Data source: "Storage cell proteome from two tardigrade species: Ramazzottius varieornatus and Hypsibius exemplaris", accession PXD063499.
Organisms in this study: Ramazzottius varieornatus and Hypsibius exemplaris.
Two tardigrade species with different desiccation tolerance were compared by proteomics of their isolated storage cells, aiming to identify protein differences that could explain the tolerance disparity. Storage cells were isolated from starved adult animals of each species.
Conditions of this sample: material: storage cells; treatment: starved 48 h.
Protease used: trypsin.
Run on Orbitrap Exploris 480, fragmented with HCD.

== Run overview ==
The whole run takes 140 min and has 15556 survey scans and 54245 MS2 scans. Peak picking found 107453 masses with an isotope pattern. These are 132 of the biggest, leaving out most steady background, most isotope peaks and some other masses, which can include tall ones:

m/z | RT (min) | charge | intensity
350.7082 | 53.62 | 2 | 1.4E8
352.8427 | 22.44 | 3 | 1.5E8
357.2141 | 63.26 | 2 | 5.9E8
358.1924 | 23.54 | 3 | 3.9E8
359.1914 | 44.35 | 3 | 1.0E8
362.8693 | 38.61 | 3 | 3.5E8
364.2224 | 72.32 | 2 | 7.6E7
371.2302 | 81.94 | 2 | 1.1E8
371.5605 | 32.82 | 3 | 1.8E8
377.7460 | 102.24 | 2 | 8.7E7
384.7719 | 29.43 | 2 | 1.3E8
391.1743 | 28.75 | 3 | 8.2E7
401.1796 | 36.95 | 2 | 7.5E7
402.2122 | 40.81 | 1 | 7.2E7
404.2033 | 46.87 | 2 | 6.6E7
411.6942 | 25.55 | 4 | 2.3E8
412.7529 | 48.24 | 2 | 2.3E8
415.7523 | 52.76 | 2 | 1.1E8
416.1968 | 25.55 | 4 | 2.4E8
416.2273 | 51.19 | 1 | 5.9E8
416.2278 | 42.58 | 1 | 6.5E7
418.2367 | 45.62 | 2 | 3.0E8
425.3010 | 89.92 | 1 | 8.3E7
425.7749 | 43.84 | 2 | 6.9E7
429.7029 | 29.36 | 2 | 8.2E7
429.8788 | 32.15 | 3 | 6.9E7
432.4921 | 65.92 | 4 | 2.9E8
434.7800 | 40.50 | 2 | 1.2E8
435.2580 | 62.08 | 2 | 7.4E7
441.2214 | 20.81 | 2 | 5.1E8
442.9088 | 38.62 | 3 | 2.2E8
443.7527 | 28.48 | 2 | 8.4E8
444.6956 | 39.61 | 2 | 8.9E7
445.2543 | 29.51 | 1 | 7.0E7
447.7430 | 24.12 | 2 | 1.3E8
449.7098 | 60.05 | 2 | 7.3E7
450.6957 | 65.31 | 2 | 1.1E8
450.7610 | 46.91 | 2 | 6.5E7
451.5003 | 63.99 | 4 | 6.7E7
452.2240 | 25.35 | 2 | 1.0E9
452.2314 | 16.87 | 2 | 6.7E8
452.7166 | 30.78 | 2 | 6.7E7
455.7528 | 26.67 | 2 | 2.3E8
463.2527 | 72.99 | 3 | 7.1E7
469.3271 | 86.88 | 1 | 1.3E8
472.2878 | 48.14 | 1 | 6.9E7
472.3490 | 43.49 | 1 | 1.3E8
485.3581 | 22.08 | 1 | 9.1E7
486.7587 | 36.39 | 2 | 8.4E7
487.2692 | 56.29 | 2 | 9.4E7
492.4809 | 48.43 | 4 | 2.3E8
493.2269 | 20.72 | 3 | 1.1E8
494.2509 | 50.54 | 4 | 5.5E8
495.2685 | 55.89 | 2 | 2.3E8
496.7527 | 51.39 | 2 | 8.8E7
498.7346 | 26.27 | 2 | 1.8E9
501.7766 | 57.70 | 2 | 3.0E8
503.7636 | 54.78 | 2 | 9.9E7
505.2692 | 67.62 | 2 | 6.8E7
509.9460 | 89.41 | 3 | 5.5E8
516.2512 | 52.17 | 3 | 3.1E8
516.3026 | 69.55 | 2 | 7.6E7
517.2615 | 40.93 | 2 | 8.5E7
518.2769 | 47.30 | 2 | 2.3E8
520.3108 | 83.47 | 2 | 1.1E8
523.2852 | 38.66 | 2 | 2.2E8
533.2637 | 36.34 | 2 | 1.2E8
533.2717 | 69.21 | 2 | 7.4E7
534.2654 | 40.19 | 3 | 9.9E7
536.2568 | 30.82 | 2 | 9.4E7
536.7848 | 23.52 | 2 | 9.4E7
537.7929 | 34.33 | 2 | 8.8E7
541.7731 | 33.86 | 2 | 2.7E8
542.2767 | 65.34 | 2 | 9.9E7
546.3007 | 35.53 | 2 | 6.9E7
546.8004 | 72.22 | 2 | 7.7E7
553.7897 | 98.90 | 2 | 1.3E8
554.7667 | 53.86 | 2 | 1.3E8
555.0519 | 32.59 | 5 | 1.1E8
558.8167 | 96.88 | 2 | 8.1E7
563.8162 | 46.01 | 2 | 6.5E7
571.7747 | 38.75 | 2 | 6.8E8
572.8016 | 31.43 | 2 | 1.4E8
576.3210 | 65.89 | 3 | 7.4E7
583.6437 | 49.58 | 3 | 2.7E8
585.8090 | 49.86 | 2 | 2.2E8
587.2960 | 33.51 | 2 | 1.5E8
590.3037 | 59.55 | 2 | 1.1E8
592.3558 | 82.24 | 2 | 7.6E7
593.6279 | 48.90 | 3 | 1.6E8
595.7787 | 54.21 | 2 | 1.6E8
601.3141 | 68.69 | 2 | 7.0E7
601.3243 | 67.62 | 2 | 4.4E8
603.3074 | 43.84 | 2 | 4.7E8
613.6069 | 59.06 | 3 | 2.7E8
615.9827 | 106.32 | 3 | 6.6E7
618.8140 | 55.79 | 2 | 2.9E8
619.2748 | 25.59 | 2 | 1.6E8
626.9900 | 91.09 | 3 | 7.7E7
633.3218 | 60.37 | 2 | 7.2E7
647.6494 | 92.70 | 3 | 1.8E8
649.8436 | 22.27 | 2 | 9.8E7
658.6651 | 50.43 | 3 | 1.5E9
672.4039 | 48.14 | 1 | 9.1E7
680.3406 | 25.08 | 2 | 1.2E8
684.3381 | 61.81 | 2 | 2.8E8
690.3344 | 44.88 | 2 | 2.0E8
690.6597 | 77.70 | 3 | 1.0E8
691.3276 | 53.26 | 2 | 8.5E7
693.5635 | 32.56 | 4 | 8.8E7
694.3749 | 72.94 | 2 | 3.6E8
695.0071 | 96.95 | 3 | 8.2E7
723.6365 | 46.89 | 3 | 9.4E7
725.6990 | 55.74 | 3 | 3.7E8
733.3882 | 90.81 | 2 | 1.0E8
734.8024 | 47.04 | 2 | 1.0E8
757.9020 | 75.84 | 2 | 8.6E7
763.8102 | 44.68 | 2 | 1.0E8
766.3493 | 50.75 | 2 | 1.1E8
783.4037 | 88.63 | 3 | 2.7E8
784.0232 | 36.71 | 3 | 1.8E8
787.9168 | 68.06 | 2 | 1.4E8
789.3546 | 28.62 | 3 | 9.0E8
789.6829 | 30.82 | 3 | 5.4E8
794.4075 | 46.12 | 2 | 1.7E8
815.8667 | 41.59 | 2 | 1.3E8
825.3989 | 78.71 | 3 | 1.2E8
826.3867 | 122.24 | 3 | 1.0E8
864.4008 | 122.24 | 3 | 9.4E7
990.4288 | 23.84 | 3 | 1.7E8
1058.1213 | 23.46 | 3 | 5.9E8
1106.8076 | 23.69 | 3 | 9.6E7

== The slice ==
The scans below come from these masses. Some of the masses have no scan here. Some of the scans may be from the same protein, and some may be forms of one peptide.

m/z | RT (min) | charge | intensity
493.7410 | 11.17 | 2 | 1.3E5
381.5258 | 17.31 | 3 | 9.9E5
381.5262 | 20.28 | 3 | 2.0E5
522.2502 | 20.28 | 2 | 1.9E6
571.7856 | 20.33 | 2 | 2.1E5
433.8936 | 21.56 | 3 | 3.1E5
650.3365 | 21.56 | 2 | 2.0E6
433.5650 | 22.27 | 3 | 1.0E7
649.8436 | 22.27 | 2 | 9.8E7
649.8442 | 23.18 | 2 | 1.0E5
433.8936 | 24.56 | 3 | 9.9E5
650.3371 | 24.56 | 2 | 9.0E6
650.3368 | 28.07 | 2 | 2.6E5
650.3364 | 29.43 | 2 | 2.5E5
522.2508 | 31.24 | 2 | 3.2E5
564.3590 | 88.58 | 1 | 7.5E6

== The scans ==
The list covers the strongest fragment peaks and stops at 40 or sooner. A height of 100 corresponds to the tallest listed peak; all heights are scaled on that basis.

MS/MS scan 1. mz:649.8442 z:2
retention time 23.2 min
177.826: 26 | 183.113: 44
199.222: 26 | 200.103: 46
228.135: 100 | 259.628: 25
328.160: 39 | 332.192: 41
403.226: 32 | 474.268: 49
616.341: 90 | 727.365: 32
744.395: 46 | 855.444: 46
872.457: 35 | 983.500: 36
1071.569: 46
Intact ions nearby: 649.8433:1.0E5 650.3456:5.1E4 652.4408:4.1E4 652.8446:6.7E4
Possible sequences:
  AGVAQQQAAAANAK, probability 99%
Protein: Glycine zipper domain-containing protein (RvY_13337-1, A0A1D1VW31)
Explained peaks:
- b3, 228.135
- y7, 616.341
- y5, 474.268
- y9-NH3, 855.444
- y8, 744.395
- int AQ, 200.103
- y11, 1071.569
- y3, 332.192
- int AQQ, 328.160
- y10-NH3, 983.500
- y9, 872.457
- y8-NH3, 727.365
- y4, 403.226

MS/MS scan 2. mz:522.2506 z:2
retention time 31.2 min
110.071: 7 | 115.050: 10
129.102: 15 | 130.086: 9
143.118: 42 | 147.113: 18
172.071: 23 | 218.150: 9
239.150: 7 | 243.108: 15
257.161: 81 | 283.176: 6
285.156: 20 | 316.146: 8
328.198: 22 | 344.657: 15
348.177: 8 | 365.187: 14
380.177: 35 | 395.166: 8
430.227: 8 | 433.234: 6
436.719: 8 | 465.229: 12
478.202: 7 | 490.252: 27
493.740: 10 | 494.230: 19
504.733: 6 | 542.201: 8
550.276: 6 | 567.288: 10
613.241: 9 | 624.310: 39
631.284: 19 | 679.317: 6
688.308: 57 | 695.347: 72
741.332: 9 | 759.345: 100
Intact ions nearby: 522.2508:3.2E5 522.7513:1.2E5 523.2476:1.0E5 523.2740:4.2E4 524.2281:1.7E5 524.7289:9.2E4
Possible sequences:
  GGGIAGHEM[+15.9949]AK, probability 99%
Protein: Glycine zipper domain-containing protein (RvY_13337-1, A0A1D1VW31)
Explained peaks:
- y7, 759.345
- a4, 257.161
- y7-CH4SO, 695.347
- y6, 688.308
- y6-CH4SO, 624.310
- y7²⁺, 380.177
- precursor-CH4SO²⁺, 490.252
- b3, 172.071
- b4, 285.156
- y5, 631.284
- y4, 494.230
- y1, 147.113
- y1-H2O, 129.102
- y6²⁺, 344.657
- y3, 365.187
- y9²⁺, 465.229
- y5-CH4SO, 567.288
- y10²⁺, 493.740
- b2, 115.050
- y1-NH3, 130.086
- y2, 218.150
- y7-H2O, 741.332
- y8²⁺, 436.719
- int AGHE, 395.166
- y5²⁺, 316.146
- y7-CH4SO²⁺, 348.177
- y4-CH4SO, 430.227
- immonium H, 110.071
- b7, 550.276
- b8, 679.317

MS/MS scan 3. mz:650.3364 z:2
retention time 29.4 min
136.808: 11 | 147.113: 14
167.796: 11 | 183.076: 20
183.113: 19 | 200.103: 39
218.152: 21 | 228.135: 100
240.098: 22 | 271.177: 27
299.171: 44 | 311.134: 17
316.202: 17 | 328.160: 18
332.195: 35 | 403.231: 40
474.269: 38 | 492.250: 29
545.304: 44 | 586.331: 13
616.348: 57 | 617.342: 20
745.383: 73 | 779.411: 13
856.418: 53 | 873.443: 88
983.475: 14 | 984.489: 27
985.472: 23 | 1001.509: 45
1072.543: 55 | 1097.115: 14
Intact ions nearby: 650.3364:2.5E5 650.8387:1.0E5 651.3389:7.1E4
Compared with scan 1, the neutral mass is about 0.98 Da heavier. Shared peaks include that scan's b3, y3, y4, y5 and y7. Shifted by that mass: scan 1's y8 to 745.383, y9 to 873.443, y11 to 1072.543.
Possible sequences:
  AGVAQQQ[+0.9840]AAAANAK, probability 98%
Protein: Glycine zipper domain-containing protein (RvY_13337-1, A0A1D1VW31)
Explained peaks:
- b3, 228.135
- y9, 873.443
- y8, 745.383
- y7, 616.348
- y11, 1072.543
- y9-NH3, 856.418
- y10, 1001.509
- b4, 299.171
- y6, 545.304
- y4, 403.231
- int AQ, 200.103
- y5, 474.269
- y3, 332.195
- y10-NH3, 984.489
- a4, 271.177
- y2, 218.152
- int AQQ, 328.160
- y1, 147.113

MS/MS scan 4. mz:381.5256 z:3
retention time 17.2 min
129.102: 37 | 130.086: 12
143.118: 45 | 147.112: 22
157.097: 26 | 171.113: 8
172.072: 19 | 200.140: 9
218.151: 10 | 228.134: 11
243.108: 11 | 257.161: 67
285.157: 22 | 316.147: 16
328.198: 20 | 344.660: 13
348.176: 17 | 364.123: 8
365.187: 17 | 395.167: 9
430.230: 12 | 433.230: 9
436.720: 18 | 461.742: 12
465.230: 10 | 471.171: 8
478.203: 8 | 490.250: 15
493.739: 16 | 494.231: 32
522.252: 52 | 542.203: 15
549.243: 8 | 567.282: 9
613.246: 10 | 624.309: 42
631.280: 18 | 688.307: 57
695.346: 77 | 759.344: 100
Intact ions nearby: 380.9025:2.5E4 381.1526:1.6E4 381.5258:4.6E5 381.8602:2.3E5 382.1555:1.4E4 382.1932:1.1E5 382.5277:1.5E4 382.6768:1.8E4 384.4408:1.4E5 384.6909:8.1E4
Relative to scan 2, this peptide measures about 99.07 Da heavier. Recurring here: scan 2's y5, y5²⁺, y6, y6²⁺, y7, y8²⁺, y9²⁺ and y10²⁺.
Possible sequences:
  VGGGIAGHEM[+15.9949]AK, probability 99%
Protein: Glycine zipper domain-containing protein (RvY_13337-1, A0A1D1VW31)
Explained peaks:
- y7, 759.344
- y7-CH4SO, 695.346
- y6, 688.307
- y11²⁺, 522.252
- int GI-CO, 143.118
- y6-CH4SO, 624.309
- a2, 129.102
- y4, 494.231
- b2, 157.097
- y1, 147.112
- int GGGI, 285.157
- int GGG, 172.072
- y5, 631.280
- y8²⁺, 436.720
- y3, 365.187
- y5²⁺, 316.147
- y10²⁺, 493.739
- y11-CH4SO²⁺, 490.250
- y6²⁺, 344.660
- y10-CH4SO²⁺, 461.742
- y4-CH4SO, 430.230
- y1-NH3, 130.086
- int GGI, 228.134
- y9²⁺, 465.230
- y2, 218.151
- int AGHE, 395.167
- y2-H2O, 200.140
- y9-CH4SO²⁺, 433.230
- int GI, 171.113

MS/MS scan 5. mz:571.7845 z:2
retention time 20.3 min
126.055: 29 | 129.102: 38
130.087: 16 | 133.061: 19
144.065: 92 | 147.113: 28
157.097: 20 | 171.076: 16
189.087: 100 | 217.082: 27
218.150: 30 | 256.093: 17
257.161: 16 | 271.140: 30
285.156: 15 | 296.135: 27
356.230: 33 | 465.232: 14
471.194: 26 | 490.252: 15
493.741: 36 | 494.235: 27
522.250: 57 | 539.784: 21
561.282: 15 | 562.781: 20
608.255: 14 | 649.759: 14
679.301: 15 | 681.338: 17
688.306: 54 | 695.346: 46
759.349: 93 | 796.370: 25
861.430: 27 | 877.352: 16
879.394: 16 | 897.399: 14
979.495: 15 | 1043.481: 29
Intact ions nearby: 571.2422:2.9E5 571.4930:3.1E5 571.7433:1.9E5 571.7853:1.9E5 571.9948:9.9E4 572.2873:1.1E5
Same neutral mass as scan 4, at another charge, but 3 min later. Shared peaks include scan 4's y1, y2, y4, y6, y7, y9²⁺, y10²⁺ and y11²⁺.
Possible sequences:
  VGGGIAGHEM[+15.9949]AK, probability 98%
Protein: Glycine zipper domain-containing protein (RvY_13337-1, A0A1D1VW31)
Explained peaks:
- y7, 759.349
- y11²⁺, 522.250
- y6, 688.306
- y7-CH4SO, 695.346
- a2, 129.102
- y10²⁺, 493.741
- y2, 218.150
- b4, 271.140
- y11, 1043.481
- y1, 147.113
- y4, 494.235
- precursor-CH4SO²⁺, 539.784
- precursor-H2O²⁺, 562.781
- b2, 157.097
- y1-NH3, 130.087
- y11-CH4SO, 979.495
- int GGGI, 285.156
- y11-CH4SO²⁺, 490.252
- y9²⁺, 465.232

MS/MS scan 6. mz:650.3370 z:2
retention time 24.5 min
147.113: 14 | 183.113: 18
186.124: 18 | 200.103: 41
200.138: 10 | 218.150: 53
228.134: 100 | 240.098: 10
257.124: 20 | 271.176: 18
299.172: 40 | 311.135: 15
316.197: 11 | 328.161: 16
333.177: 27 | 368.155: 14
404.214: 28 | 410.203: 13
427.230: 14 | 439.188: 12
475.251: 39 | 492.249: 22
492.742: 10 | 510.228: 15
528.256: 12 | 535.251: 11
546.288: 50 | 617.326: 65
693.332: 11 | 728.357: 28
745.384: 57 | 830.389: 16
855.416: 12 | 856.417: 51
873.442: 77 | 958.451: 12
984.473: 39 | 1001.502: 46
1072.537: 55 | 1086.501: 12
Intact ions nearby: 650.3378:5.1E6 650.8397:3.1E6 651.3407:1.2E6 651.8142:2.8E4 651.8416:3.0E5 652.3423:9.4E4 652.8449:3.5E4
Same precursor as scan 3, but 5 min earlier. A modification may sit on another residue here, which would move the fragments between the two sites. Recurring here: scan 3's b3, b4, y1, y2, y8, y9, y10 and y11.
Possible sequences:
  AGVAQQQAAAAN[+0.9840]AK, probability 99%
Protein: Glycine zipper domain-containing protein (RvY_13337-1, A0A1D1VW31)
Explained peaks:
- b3, 228.134
- y9, 873.442
- y7, 617.326
- y8, 745.384
- y11, 1072.537
- y2, 218.150
- y9-NH3, 856.417
- y6, 546.288
- y10, 1001.502
- int AQ, 200.103
- b4, 299.172
- y10-NH3, 984.473
- y5, 475.251
- y8-NH3, 728.357
- y4, 404.214
- y3, 333.177
- int QQ, 257.124
- a4, 271.176
- int AQQ, 328.161
- b5, 427.230
- y1, 147.113
- b5-NH3, 410.203
- y11-NH3²⁺, 528.256
- a3, 200.138
- y10-NH3²⁺, 492.742

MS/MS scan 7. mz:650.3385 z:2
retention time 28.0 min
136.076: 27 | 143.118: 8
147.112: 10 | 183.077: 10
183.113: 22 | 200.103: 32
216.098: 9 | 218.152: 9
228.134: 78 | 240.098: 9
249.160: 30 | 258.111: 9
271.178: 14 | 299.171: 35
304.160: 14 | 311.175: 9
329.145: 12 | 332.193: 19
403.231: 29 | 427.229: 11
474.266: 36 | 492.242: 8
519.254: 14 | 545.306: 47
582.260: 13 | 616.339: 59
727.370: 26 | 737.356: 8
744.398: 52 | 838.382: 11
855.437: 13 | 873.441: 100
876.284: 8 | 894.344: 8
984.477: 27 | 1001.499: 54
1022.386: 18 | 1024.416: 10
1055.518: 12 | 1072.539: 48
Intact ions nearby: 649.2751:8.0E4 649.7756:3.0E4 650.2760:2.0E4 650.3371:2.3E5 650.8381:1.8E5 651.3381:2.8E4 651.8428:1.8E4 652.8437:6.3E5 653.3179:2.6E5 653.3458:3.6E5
Same precursor as scan 6, but 4 min later. A modification may sit on another residue here, which would move the fragments between the two sites. The peaks in common include scan 6's b3, b4, b5, y1, y2, y9, y10 and y11.
Possible sequences:
  AGVAQQ[+0.9840]QAAAANAK, probability 99%
Protein: Glycine zipper domain-containing protein (RvY_13337-1, A0A1D1VW31)
Explained peaks:
- y9, 873.441
- b3, 228.134
- y7, 616.339
- y10, 1001.499
- y8, 744.398
- y11, 1072.539
- y6, 545.306
- y5, 474.266
- b4, 299.171
- int AQ, 200.103
- y4, 403.231
- y10-NH3, 984.477
- y8-NH3, 727.370
- y3, 332.193
- a4, 271.178
- y11-NH3, 1055.518
- int AQQ[+0.9840], 329.145
- b5, 427.229
- y1, 147.112
- int QQ[+0.9840], 258.111
- y2, 218.152
- b8-H2O, 737.356

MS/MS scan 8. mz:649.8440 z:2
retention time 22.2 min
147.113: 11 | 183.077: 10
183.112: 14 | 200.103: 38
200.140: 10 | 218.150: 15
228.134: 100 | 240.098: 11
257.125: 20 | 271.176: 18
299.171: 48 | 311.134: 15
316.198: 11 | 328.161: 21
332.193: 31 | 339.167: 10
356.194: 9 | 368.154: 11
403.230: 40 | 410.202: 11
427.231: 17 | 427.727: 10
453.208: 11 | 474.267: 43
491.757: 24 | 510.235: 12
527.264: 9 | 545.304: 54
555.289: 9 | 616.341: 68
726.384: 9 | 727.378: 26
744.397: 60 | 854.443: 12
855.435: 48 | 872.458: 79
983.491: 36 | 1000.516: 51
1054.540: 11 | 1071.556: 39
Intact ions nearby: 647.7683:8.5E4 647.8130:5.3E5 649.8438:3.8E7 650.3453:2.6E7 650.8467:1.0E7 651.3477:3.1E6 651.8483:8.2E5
The same precursor as scan 1. The peaks in common include scan 1's b3, y3, y4, y5, y7, y8, y9 and y11.
Possible sequences:
  AGVAQQQAAAANAK, probability 99%
Protein: Glycine zipper domain-containing protein (RvY_13337-1, A0A1D1VW31)
Explained peaks:
- b3, 228.134
- y9, 872.458
- y7, 616.341
- y8, 744.397
- y6, 545.304
- y10, 1000.516
- y9-NH3, 855.435
- b4, 299.171
- y5, 474.267
- y4, 403.230
- y11, 1071.556
- int AQ, 200.103
- y10-NH3, 983.491
- y3, 332.193
- y8-NH3, 727.378
- int AQQ, 328.161
- int QQ, 257.125
- a4, 271.176
- b5, 427.231
- y2, 218.150
- b5-NH3, 410.202
- y1, 147.113
- a3, 200.140
- b6, 555.289
- int GVAQ, 356.194

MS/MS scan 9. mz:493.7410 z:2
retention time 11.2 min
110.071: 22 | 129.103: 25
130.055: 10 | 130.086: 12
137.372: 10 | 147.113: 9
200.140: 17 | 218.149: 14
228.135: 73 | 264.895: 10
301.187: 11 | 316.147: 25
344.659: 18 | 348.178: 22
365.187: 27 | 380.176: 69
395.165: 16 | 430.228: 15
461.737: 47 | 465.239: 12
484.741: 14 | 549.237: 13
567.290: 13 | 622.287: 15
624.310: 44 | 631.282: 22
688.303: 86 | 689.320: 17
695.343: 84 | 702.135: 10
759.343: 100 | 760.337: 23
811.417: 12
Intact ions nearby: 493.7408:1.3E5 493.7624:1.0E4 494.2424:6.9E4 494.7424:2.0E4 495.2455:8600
Relative to scan 2, the neutral mass is about 57.02 Da lighter. Recurring here: scan 2's y2, y3, y5, y5²⁺, y6, y6²⁺, y7 and y7²⁺. Shifted by that mass: that scan's b4 to 228.135 (b3 here), b8 to 622.287 (b7 here).
Possible sequences:
  GGIAGHEM[+15.9949]AK, probability 99%
Protein: Glycine zipper domain-containing protein (RvY_13337-1, A0A1D1VW31)
Explained peaks:
- y7, 759.343
- y6, 688.303
- y7-CH4SO, 695.343
- b3, 228.135
- y7²⁺, 380.176
- precursor-CH4SO²⁺, 461.737
- y6-CH4SO, 624.310
- y3, 365.187
- y1-H2O, 129.103
- y5²⁺, 316.147
- y5, 631.282
- y7-CH4SO²⁺, 348.178
- immonium H, 110.071
- y6²⁺, 344.659
- a3, 200.140
- int AGHE, 395.165
- y4-CH4SO, 430.228
- b7, 622.287
- precursor-H2O²⁺, 484.741
- y2, 218.149
- y5-CH4SO, 567.290
- y1-NH3, 130.086
- y3-CH4SO, 301.187
- y1, 147.113

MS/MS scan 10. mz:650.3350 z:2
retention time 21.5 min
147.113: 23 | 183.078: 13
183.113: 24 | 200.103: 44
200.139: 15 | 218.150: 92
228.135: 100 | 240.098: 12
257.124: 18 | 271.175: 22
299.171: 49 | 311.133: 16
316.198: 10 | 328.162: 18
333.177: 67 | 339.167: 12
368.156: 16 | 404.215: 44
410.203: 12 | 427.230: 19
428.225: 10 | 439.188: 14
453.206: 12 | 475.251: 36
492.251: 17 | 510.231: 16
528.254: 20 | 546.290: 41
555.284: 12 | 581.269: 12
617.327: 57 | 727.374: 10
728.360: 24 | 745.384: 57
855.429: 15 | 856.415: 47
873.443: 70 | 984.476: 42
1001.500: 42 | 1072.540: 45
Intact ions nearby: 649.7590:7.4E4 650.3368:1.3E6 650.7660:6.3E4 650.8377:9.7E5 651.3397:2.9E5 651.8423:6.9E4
The same precursor as scan 3, but 8 min earlier. A modification may sit on another residue here, which would move the fragments between the two sites. Recurring here: scan 3's b3, b4, y1, y2, y8, y9, y10 and y11.
Possible sequences:
  AGVAQQQAAAAN[+0.9840]AK, probability 99%
Protein: Glycine zipper domain-containing protein (RvY_13337-1, A0A1D1VW31)
Explained peaks:
- b3, 228.135
- y2, 218.150
- y9, 873.443
- y3, 333.177
- y7, 617.327
- y8, 745.384
- b4, 299.171
- y9-NH3, 856.415
- y11, 1072.540
- int AQ, 200.103
- y4, 404.215
- y10, 1001.500
- y10-NH3, 984.476
- y6, 546.290
- y5, 475.251
- y8-NH3, 728.360
- y1, 147.113
- a4, 271.175
- b5, 427.230
- int AQQ, 328.162
- int QQ, 257.124
- a3, 200.139
- b5-NH3, 410.203
- b6, 555.284

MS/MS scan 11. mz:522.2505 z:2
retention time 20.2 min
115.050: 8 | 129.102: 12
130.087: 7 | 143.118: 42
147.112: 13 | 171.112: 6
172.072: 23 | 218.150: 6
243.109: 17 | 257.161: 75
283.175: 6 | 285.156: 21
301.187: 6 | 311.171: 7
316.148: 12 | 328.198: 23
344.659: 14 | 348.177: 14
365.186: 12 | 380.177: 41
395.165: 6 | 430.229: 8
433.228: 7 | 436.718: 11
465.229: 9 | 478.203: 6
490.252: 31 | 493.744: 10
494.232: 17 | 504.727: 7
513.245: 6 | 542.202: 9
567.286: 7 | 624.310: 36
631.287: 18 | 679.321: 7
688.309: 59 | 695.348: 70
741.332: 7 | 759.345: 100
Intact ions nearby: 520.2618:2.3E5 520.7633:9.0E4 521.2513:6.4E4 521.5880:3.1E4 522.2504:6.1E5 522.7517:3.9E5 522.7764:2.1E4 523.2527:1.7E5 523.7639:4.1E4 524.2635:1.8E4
The same precursor as scan 2, but 11 min earlier. The peaks in common include that scan's y5²⁺, y6, y6²⁺, y7, y7²⁺, y8²⁺, y9²⁺ and y10²⁺.
Possible sequences:
  GGGIAGHEM[+15.9949]AK, probability 99%
Protein: Glycine zipper domain-containing protein (RvY_13337-1, A0A1D1VW31)
Explained peaks:
- y7, 759.345
- a4, 257.161
- y7-CH4SO, 695.348
- y6, 688.309
- int GI-CO, 143.118
- y7²⁺, 380.177
- y6-CH4SO, 624.310
- precursor-CH4SO²⁺, 490.252
- b3, 172.072
- b4, 285.156
- y5, 631.287
- y4, 494.232
- y6²⁺, 344.659
- y7-CH4SO²⁺, 348.177
- y1, 147.112
- y1-H2O, 129.102
- y5²⁺, 316.148
- y3, 365.186
- y8²⁺, 436.718
- y10²⁺, 493.744
- y9²⁺, 465.229
- b2, 115.050
- y4-CH4SO, 430.229
- y5-CH4SO, 567.286
- y1-NH3, 130.087
- y7-H2O, 741.332
- b8, 679.321
- y9-CH4SO²⁺, 433.228
- int GI, 171.112
- y2, 218.150
- y3-CH4SO, 301.187
- int AGHE, 395.165
- precursor-H2O²⁺, 513.245

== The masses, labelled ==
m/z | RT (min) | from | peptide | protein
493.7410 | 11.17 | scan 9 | GGIAGHEM[+15.9949]AK | Glycine zipper domain-containing protein (A0A1D1VW31)
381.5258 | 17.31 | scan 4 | VGGGIAGHEM[+15.9949]AK | Glycine zipper domain-containing protein (A0A1D1VW31)
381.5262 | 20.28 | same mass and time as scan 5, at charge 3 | VGGGIAGHEM[+15.9949]AK | Glycine zipper domain-containing protein (A0A1D1VW31)
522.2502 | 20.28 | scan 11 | GGGIAGHEM[+15.9949]AK | Glycine zipper domain-containing protein (A0A1D1VW31)
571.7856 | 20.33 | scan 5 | VGGGIAGHEM[+15.9949]AK | Glycine zipper domain-containing protein (A0A1D1VW31)
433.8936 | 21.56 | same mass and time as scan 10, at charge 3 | AGVAQQQAAAAN[+0.9840]AK | Glycine zipper domain-containing protein (A0A1D1VW31)
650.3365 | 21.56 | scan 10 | AGVAQQQAAAAN[+0.9840]AK | Glycine zipper domain-containing protein (A0A1D1VW31)
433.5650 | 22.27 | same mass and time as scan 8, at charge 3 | AGVAQQQAAAANAK | Glycine zipper domain-containing protein (A0A1D1VW31)
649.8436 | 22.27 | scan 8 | AGVAQQQAAAANAK | Glycine zipper domain-containing protein (A0A1D1VW31)
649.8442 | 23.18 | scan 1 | AGVAQQQAAAANAK | Glycine zipper domain-containing protein (A0A1D1VW31)
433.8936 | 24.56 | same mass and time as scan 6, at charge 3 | AGVAQQQAAAAN[+0.9840]AK | Glycine zipper domain-containing protein (A0A1D1VW31)
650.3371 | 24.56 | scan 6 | AGVAQQQAAAAN[+0.9840]AK | Glycine zipper domain-containing protein (A0A1D1VW31)
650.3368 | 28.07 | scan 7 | AGVAQQ[+0.9840]QAAAANAK | Glycine zipper domain-containing protein (A0A1D1VW31)
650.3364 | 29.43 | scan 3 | AGVAQQQ[+0.9840]AAAANAK | Glycine zipper domain-containing protein (A0A1D1VW31)
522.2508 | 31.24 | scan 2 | GGGIAGHEM[+15.9949]AK | Glycine zipper domain-containing protein (A0A1D1VW31)
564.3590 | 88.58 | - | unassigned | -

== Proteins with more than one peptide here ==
- Scans 1, 2, 3, 4, 5, 6, 7, 8, 9, 10 and 11: 4 peptides of Glycine zipper domain-containing protein (RvY_13337-1, A0A1D1VW31). These scans cover residues 54-65 and 70-83 of its 314 residues.